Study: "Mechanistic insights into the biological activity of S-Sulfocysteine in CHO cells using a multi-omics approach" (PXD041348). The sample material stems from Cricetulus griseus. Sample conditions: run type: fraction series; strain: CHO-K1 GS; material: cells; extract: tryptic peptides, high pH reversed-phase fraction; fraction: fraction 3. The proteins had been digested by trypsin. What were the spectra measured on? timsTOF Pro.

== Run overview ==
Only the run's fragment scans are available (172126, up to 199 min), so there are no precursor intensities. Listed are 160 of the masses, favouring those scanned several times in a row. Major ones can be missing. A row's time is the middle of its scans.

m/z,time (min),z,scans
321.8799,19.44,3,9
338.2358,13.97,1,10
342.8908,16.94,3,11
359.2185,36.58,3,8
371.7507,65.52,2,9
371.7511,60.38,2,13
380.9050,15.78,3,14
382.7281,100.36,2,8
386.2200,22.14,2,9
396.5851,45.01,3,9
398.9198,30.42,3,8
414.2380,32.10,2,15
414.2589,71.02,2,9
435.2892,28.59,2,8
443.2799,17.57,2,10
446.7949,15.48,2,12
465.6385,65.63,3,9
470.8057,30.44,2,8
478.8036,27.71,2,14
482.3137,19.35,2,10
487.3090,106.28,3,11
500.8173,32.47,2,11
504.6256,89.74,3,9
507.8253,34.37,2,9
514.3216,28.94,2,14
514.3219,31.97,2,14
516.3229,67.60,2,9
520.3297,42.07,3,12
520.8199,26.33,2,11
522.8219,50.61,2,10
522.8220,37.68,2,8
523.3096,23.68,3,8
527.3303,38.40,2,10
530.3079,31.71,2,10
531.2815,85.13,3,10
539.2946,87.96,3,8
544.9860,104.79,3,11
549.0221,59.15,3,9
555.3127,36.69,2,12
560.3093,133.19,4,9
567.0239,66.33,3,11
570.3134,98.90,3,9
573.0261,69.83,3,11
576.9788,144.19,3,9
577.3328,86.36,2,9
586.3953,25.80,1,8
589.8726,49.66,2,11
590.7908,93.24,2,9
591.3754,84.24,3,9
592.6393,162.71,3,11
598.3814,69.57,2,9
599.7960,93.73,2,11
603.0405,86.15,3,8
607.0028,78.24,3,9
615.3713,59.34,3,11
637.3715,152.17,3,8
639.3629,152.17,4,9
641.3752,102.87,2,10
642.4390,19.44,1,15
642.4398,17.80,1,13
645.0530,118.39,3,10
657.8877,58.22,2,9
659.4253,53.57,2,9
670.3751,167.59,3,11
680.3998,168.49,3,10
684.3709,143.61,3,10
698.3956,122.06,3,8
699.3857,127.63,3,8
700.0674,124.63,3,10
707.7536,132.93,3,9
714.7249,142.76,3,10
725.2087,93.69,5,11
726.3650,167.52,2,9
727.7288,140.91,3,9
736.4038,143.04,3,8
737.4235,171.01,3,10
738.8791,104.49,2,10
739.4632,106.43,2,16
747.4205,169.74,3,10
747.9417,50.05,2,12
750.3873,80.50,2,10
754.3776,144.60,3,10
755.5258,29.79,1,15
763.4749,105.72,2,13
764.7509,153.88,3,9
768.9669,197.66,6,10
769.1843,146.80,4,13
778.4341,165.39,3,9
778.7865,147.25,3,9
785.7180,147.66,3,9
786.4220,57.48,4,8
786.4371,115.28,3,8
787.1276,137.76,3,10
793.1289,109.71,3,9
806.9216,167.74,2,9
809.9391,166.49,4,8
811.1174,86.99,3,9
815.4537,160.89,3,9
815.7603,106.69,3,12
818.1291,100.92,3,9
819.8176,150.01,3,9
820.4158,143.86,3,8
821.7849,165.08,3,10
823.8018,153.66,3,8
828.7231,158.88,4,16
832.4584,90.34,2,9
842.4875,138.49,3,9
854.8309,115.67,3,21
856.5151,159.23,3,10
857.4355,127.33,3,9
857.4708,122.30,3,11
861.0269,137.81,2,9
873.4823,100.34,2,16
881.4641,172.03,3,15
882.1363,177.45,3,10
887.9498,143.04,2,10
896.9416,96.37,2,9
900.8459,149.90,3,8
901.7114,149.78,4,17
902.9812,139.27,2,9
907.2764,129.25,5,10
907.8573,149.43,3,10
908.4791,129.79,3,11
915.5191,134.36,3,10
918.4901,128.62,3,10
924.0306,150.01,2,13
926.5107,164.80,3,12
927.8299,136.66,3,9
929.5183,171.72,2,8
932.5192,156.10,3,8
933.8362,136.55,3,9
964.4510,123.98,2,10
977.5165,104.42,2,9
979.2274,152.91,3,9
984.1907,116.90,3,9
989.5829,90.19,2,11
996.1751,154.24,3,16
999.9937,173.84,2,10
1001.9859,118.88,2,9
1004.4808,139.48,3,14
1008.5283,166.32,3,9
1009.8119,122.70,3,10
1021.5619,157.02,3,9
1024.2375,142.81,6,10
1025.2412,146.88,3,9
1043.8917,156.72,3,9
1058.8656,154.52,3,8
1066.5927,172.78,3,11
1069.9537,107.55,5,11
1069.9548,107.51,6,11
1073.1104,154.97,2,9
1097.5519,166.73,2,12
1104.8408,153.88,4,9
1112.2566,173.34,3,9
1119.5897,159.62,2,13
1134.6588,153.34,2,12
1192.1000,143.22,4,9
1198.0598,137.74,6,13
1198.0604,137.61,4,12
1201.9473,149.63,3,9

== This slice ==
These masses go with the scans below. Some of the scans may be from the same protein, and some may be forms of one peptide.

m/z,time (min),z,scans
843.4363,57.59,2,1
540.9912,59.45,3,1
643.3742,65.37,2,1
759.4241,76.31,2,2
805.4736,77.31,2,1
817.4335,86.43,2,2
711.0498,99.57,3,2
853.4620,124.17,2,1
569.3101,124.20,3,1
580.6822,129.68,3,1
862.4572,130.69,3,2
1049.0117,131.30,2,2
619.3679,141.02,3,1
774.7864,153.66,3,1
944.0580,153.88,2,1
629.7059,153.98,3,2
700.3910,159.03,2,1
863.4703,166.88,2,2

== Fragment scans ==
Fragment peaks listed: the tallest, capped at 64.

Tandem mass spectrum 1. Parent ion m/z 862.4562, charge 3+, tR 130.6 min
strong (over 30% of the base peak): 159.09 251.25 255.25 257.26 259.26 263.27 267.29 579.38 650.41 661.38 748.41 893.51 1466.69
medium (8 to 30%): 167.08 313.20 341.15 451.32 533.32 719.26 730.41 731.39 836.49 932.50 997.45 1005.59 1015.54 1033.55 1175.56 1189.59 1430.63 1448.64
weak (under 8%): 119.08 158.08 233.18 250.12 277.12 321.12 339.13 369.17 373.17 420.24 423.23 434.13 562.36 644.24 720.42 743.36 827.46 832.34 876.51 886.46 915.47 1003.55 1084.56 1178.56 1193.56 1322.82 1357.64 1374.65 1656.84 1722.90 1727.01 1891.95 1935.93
Fragment ions:
- y1 +K[TMTpro], 451.32
- y2 +Q, 579.38
- y3 +A, 650.41
- y4 +W, 836.49
- y5 +G, 893.51
- b1 +[TMTpro]-D, 420.24
- b2 +I, 533.32
- b3 +Q, 661.38
- b4 +S, 748.41
- b6 +PS, 932.50
- b7 +T, 1033.55
- b8 +C[Carbamidomethyl], 1193.56
- b15, 1935.93
- y2-NH3, 562.36
- b4-H2O, 730.41
- b4-NH3, 731.39
- b5-H2O, 827.46
- b6-NH3, 915.47
- b7-H2O, 1015.54
- b8-H2O, 1175.56
- a4, 720.42
- internal-SPST, 373.17
- internal-C[Carbamidomethyl]SEG, 434.13
- imm. W, 159.09
Putative peptide: [TMTpro]-DIQSPSTC[Carbamidomethyl]SEGLLGWAQK[TMTpro]
Confidence: 0.99

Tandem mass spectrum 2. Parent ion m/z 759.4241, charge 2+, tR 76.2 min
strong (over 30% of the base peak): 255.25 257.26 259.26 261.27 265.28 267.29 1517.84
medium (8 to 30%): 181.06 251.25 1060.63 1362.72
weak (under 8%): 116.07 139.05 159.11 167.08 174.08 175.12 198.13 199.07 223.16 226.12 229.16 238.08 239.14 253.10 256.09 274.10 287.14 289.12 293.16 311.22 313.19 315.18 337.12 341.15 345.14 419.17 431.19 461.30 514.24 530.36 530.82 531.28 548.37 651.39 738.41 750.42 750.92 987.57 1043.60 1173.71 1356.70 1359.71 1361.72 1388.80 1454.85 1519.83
Fragment ions:
- y1 +R, 175.12
- y4 +PQM, 531.28
- y6 +PK[TMTpro], 1060.63
- y6^2, 530.82
- y7 +L, 1173.71
- y9^2 +GA, 651.39
- y10 +S, 1388.80
- b3 +[Acetyl]-SSG, 274.10
- b4 +A, 345.14
- b7 +LPK[TMTpro], 987.57
- y4-NH3, 514.24
- y6-NH3, 1043.60
- b2-H2O, 199.07
- b3-H2O, 256.09
- p-H2O^2, 750.42
- p-NH3^2, 750.92
- p, 1517.84
Putative peptide: [Acetyl]-SSGALPK[TMTpro]PQMR
Confidence: 0.90

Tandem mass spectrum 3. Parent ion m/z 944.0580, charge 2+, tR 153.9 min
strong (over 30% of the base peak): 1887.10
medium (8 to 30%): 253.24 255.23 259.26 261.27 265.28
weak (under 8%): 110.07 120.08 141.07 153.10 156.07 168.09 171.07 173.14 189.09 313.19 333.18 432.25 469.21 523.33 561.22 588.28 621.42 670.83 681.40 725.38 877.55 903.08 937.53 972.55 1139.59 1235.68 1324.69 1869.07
Fragment ions:
- y5, 877.55
- b2 +[TMTpro]-FA, 523.33
- b4 +AS, 681.40
- b8, 1139.59
- p, 1887.10
- imm. F, 120.08
Putative peptide: [TMTpro]-FAASTVEEILAK[TMTpro]
Confidence: 0.90

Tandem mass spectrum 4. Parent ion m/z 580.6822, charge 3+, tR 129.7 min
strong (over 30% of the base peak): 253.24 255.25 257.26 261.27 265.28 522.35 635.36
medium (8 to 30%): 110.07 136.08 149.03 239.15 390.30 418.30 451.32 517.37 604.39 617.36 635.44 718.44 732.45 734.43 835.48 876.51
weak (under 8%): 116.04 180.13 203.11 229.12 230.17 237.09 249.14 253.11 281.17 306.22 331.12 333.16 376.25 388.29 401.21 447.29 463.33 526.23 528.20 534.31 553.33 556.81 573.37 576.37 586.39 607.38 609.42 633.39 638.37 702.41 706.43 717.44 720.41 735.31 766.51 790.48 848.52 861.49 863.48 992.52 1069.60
Against scan 3, this peptide measures about 147.08 Da lighter. Moved by the same mass: scan 3's b2 to 376.25 (b1 here), b4 to 534.31 (b3 here), b8 to 992.52 (b7 here).
Fragment ions:
- y1 +K[TMTpro], 451.32
- y2 +A, 522.35
- y3 +L, 635.44
- b1 +[TMTpro]-A, 376.25
- b2 +A, 447.29
- b3 +S, 534.31
- b4 +T, 635.36
- b5 +V, 734.43
- b6 +E, 863.48
- b7 +E, 992.52
- y9-H2O^2, 638.37
- b4-H2O, 617.36
- a4, 607.38
- a6, 835.48
Putative peptide: [TMTpro]-AASTVEEILAK[TMTpro]
Confidence: 0.99

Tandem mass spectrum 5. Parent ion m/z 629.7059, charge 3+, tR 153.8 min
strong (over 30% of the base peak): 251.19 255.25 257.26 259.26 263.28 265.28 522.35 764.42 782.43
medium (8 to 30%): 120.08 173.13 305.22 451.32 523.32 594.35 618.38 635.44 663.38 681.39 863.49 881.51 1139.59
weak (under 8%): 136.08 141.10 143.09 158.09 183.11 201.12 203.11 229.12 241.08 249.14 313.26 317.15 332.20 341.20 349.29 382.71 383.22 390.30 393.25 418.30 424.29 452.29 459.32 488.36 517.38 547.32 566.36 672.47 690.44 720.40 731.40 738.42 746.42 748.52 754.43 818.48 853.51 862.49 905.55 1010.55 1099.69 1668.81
The same neutral mass as scan 3, at another charge and at about the same time. Recurring here: that scan's b2, b4 and b8.
Fragment ions:
- y1 +K[TMTpro], 451.32
- y2 +A, 522.35
- y3 +L, 635.44
- y4 +I, 748.52
- b1 +[TMTpro]-F, 452.29
- b2 +A, 523.32
- b3 +A, 594.35
- b4 +S, 681.39
- b5 +T, 782.43
- b6 +V, 881.51
- b7 +E, 1010.55
- b8 +E, 1139.59
- b4-H2O, 663.38
- b5-H2O, 764.42
- b6-H2O, 863.49
- a1, 424.29
- a3, 566.36
- a6, 853.51
- imm. F, 120.08
- tag ion, 305.22
Putative peptide: [TMTpro]-FAASTVEEILAK[TMTpro]
Confidence: 0.99

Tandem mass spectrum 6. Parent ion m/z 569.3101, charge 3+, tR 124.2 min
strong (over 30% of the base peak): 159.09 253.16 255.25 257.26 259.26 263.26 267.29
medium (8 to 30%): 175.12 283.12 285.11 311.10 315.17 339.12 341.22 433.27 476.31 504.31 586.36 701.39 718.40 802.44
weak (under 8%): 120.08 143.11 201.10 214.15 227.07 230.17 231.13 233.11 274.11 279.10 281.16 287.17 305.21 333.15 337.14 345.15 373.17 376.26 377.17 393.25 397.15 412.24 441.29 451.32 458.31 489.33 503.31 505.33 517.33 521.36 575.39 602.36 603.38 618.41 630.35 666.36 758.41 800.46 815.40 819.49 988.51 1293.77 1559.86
Fragment ions:
- y1 +R, 175.12
- y4 +LGL, 458.31
- y5 +Q, 586.36
- y6 +D, 701.39
- y7 +T, 802.44
- y8 +W, 988.51
- b1 +[TMTpro]-A, 376.26
- b2 +G, 433.27
- b3 +A, 504.31
- b4 +V, 603.38
- b5 +D, 718.40
- y4-NH3, 441.29
- a3, 476.31
- a4, 575.39
- imm. W, 159.09
- tag ion, 305.21
Putative peptide: [TMTpro]-AGAVDWTDQLGLR
Confidence: 0.99

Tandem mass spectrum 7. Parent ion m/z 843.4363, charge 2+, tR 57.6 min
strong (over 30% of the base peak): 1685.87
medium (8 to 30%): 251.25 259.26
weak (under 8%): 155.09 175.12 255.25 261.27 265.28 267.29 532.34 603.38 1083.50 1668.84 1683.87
Fragment ions:
- y1 +R, 175.12
- y11, 1083.50
- b2 +[TMTpro]-NI, 532.34
- b3 +A, 603.38
- p, 1685.87
Putative peptide: [TMTpro]-NIAPGAGC[Carbamidomethyl]SPGQPR
Confidence: 0.60
Could also be: other (confidence 0.40)

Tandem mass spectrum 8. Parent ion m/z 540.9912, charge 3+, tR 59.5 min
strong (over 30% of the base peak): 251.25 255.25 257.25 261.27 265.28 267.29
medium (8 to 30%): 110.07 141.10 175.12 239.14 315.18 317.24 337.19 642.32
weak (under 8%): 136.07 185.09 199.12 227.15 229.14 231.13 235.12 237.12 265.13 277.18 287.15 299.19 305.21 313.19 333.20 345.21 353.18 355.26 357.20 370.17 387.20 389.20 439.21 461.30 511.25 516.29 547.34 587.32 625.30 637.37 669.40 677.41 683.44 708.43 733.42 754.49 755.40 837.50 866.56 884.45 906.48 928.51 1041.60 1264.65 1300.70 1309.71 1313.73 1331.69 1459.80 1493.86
Fragment ions:
- y1 +R, 175.12
- y3 +PD, 387.20
- y6 +PAS, 642.32
- y7 +I, 755.40
- y8 +E, 884.45
- b2 +[TMTpro]-K[TMTpro]E, 866.56
- y3-NH3, 370.17
- y6-NH3, 625.30
Putative peptide: [TMTpro]-K[TMTpro]EIPASPDR
Confidence: 0.90

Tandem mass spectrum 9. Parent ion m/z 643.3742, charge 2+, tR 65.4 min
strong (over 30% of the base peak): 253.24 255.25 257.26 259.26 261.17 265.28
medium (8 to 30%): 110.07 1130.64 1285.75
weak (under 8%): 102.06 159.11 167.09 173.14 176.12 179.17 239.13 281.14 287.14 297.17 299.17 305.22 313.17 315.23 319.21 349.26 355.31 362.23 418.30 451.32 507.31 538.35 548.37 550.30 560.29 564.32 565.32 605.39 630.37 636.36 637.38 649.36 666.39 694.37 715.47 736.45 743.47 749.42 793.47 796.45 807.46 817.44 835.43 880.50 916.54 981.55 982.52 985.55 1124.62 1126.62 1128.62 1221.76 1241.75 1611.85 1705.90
Fragment ions:
- y1 +K[TMTpro], 451.32
- y3 +GE, 637.38
- y4 +V, 736.45
- y5 +G, 793.47
- b1 +[TMTpro]-G, 362.23
- b3 +MG, 550.30
- b4 +V, 649.36
- b6 +GE, 835.43
Putative peptide: [TMTpro]-GMGVGEK[TMTpro]
Confidence: 0.90

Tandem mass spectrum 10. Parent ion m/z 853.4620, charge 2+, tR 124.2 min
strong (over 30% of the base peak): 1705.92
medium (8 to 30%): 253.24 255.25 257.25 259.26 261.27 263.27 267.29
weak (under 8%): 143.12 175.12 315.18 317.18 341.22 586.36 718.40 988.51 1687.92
The same neutral mass as scan 6, in a different charge state and at about the same time. The peaks in common include scan 6's b5, y1, y5 and y8.
Fragment ions:
- y1 +R, 175.12
- y5, 586.36
- y8 +WTD, 988.51
- b5, 718.40
- p, 1705.92
Putative peptide: [TMTpro]-AGAVDWTDQLGLR
Confidence: 0.90

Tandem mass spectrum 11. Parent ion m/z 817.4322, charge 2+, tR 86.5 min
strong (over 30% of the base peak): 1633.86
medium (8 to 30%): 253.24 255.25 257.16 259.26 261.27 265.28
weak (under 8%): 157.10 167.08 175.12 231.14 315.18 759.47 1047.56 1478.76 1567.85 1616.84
Fragment ions:
- y1 +R, 175.12
- b4, 759.47
- b7 +C[Carbamidomethyl]GA, 1047.56
- y2-NH3, 257.16
- p, 1633.86
Putative peptide: [TMTpro]-NLNLC[Carbamidomethyl]GAPSEVR
Confidence: 0.90

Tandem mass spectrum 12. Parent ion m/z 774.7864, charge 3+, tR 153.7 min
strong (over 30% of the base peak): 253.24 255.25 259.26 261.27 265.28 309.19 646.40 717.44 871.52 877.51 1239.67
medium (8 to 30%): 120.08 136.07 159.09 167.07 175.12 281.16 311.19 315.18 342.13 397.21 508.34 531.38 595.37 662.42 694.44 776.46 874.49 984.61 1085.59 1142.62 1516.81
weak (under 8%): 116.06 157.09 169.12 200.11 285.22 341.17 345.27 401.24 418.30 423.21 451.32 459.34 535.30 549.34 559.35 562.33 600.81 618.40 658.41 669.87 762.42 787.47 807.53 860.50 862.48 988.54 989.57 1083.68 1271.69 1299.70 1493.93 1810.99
Fragment ions:
- y1 +R, 175.12
- y5, 559.35
- y6 +V, 658.41
- y7 +E, 787.47
- y8 +S, 874.49
- y9 +N, 988.54
- y10 +P, 1085.59
- y11 +G, 1142.62
- y12 +P, 1239.67
- y13^2 +V, 669.87
- b1 +[TMTpro]-L, 418.30
- b2 +L, 531.38
- b3 +D, 646.40
- b4 +A, 717.44
- b6 +PG, 871.52
- b7 +I, 984.61
- b8 +V, 1083.68
Putative peptide: [TMTpro]-LLDAPGIVPGPNSEVGTILR
Confidence: 0.99

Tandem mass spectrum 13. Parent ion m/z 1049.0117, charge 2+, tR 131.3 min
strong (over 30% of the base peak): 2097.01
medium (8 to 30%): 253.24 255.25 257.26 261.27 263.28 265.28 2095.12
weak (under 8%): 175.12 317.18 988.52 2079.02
Fragment ions:
- y1 +R, 175.12
- y8, 988.52
- p, 2097.01
Putative peptide: [TMTpro]-GC[Carbamidomethyl]GVGQMDWTQDLGLR
Confidence: 0.60
Could also be: other (confidence 0.40)

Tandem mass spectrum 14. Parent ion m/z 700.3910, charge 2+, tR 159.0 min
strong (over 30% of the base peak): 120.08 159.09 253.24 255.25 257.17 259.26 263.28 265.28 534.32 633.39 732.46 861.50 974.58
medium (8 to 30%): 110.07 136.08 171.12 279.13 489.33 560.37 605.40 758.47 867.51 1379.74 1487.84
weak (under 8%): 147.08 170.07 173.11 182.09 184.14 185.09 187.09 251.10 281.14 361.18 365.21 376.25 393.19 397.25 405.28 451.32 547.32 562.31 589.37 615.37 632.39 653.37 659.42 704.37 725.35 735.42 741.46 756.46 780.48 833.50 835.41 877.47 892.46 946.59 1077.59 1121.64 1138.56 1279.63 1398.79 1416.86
Fragment ions:
- y2 +PY, 279.13
- b3 +[TMTpro]-GAT, 534.32
- b4 +V, 633.39
- b5 +V, 732.46
- b6 +E, 861.50
- b7 +L, 974.58
- b8 +F, 1121.64
- b4-H2O, 615.37
- a4, 605.40
- a7, 946.59
- imm. F, 120.08
Putative peptide: [TMTpro]-GATVVELFPY
Confidence: 0.98

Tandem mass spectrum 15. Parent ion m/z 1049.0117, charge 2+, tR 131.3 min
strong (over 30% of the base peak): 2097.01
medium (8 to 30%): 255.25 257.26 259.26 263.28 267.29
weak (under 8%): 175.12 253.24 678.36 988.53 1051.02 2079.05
Fragment ions:
- y1 +R, 175.12
- y8, 988.53
- b4, 678.36
- p, 2097.01
Putative peptide: [TMTpro]-GC[Carbamidomethyl]GVGQMDWTQDLGLR
Confidence: 0.60
Could also be: other (confidence 0.40)

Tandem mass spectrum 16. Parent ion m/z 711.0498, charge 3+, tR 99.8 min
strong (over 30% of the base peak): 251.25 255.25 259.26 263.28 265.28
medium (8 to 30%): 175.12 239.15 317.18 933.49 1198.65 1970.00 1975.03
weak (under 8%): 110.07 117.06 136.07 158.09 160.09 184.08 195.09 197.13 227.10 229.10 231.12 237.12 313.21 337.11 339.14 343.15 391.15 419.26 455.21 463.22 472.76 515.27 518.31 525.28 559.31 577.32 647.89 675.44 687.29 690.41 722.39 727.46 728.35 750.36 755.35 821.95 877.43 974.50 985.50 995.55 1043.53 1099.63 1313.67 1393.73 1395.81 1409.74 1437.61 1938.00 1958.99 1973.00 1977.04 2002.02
Fragment ions:
- y1 +R, 175.12
- y6, 1198.65
- y7 +D, 1313.67
- b1 +[TMTpro]-N, 419.26
- b3 +AS, 577.32
- b4 +L, 690.41
- b6 +QD, 933.49
- y1-NH3, 158.09
- y5-NH3, 995.55
- b3-H2O, 559.31
Putative peptide: [TMTpro]-NASLQDWEFEK[TMTpro]R
Confidence: 0.90

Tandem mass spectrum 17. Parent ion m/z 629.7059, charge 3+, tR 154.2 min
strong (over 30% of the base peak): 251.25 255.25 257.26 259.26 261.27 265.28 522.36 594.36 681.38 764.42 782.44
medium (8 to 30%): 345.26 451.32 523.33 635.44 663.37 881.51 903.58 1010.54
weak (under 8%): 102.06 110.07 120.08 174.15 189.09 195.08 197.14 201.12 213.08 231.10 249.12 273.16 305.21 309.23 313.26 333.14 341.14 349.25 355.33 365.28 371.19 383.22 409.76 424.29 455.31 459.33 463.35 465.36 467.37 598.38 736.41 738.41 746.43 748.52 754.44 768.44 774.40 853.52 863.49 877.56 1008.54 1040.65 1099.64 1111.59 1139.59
The same precursor as scan 5 and at about the same time. Recurring here: that scan's b5, b6, b7, b8, y1, y2, y3 and y4.
Fragment ions:
- y1 +K[TMTpro], 451.32
- y2 +A, 522.36
- y3 +L, 635.44
- y4 +I, 748.52
- y5 +E, 877.56
- b2 +[TMTpro]-FA, 523.33
- b3 +A, 594.36
- b4 +S, 681.38
- b5 +T, 782.44
- b6 +V, 881.51
- b7 +E, 1010.54
- b8 +E, 1139.59
- b4-H2O, 663.37
- b5-H2O, 764.42
- b6-H2O, 863.49
- a1, 424.29
- a5, 754.44
- a8, 1111.59
- imm. E, 102.06
- imm. F, 120.08
Putative peptide: [TMTpro]-FAASTVEEILAK[TMTpro]
Confidence: 0.99

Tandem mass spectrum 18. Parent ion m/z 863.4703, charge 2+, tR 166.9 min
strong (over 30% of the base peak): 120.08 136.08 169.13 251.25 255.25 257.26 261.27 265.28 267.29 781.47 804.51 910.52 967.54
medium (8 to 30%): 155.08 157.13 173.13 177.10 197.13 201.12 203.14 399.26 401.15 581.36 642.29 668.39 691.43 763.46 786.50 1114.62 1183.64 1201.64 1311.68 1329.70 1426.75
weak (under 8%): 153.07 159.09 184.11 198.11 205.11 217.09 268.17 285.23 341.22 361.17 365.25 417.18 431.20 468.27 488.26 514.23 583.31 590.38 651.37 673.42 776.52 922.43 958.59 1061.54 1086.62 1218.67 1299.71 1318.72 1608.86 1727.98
Fragment ions:
- y8, 922.43
- b3 +[TMTpro]-TLA, 590.38
- b4 +T, 691.43
- b5 +L, 804.51
- b7 +PG, 958.59
- b12, 1608.86
- b4-H2O, 673.42
- b5-H2O, 786.50
- a5, 776.52
- imm. Y, 136.08
Putative peptide: [TMTpro]-TLATLPGMDLQYV
Confidence: 0.65
Could also be: other (confidence 0.35)

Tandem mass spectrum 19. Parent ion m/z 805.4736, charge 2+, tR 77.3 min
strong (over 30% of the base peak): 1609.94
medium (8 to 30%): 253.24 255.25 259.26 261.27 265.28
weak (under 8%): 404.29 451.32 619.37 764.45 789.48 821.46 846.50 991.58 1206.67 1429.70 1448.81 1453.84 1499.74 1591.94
Fragment ions:
- y1 +K[TMTpro], 451.32
- y4 +PSE, 764.45
- y5 +G, 821.46
- y7 +GL, 991.58
- y10 +SGA, 1206.67
- b1 +[TMTpro]-V, 404.29
- b4 +SGA, 619.37
- b6 +GL, 789.48
- b7 +G, 846.50
- p, 1609.94
Putative peptide: [TMTpro]-VSGAGLGPSEK[TMTpro]
Confidence: 0.90

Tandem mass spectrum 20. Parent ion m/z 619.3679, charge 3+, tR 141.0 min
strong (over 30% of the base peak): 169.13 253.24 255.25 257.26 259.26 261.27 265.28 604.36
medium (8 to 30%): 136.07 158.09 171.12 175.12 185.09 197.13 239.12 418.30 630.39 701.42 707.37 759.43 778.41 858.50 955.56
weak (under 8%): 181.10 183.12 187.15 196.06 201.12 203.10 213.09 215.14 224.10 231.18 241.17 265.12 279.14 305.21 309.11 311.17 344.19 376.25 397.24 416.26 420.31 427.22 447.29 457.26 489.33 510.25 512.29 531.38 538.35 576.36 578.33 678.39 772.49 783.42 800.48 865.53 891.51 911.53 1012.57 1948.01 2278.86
Fragment ions:
- y1 +R, 175.12
- y3 +LQ, 416.26
- y5 +TI, 630.39
- y6 +E, 759.43
- y7 +V, 858.50
- y8 +P, 955.56
- y10^2 +VT, 578.33
- b1 +[TMTpro]-L, 418.30
- b2 +A, 489.33
- b3 +D, 604.36
- b4 +P, 701.42
- b5 +V, 800.48
- a3, 576.36
- a5, 772.49
- tag ion, 305.21
Putative peptide: [TMTpro]-LADPVTPVETILQR
Confidence: 0.99

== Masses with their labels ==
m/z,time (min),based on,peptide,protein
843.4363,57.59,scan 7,[TMTpro]-NIAPGAGC[Carbamidomethyl]SPGQPR (uncertain),"Tnks1bp1, if the peptide is right"
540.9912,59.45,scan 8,[TMTpro]-K[TMTpro]EIPASPDR,Tnks1bp1
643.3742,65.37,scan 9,[TMTpro]-GMGVGEK[TMTpro],Tnks1bp1
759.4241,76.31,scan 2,[Acetyl]-SSGALPK[TMTpro]PQMR,Cytochrome c oxidase subunit 6C (A0A8C2LBE9)
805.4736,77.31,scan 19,[TMTpro]-VSGAGLGPSEK[TMTpro],Tnks1bp1
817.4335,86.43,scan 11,[TMTpro]-NLNLC[Carbamidomethyl]GAPSEVR,Tnks1bp1
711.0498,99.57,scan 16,[TMTpro]-NASLQDWEFEK[TMTpro]R,Tnks1bp1
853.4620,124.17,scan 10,[TMTpro]-AGAVDWTDQLGLR,Tnks1bp1
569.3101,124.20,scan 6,[TMTpro]-AGAVDWTDQLGLR,Tnks1bp1
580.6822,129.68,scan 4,[TMTpro]-AASTVEEILAK[TMTpro],Tnks1bp1
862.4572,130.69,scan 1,[TMTpro]-DIQSPSTC[Carbamidomethyl]SEGLLGWAQK[TMTpro],Tnks1bp1
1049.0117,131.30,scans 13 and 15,[TMTpro]-GC[Carbamidomethyl]GVGQMDWTQDLGLR (uncertain),"Tnks1bp1, if the peptide is right"
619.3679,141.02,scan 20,[TMTpro]-LADPVTPVETILQR,Guanine nucleotide-binding protein-like 3-like protein (A0A061HUT7)
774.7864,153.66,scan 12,[TMTpro]-LLDAPGIVPGPNSEVGTILR,Guanine nucleotide-binding protein-like 3-like protein (A0A061HUT7)
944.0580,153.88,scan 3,[TMTpro]-FAASTVEEILAK[TMTpro],Tnks1bp1
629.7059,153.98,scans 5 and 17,[TMTpro]-FAASTVEEILAK[TMTpro],Tnks1bp1
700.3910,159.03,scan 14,[TMTpro]-GATVVELFPY,Pomgnt2
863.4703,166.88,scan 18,[TMTpro]-TLATLPGMDLQYV (uncertain),"Pomgnt2, if the peptide is right"

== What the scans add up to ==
- Scans 1, 3, 4, 5, 6, 8, 9, 10, 11, 16, 17 and 19: 9 peptides of 182 kDa tankyrase-1-binding protein (Tnks1bp1, A0A9J7JM77). These scans cover residues 152-163, 169-177, 700-717, 864-875, 1106-1116, 1130-1142, 1193-1199 and 1323-1334 of its 1701 residues. Scans 7, 13 and 15 may belong here too.
- Scans 12 and 20: 2 peptides of Guanine nucleotide-binding protein-like 3-like protein (H671_xg20642, A0A061HUT7). These scans cover residues 352-371 and 379-392 of its 634 residues.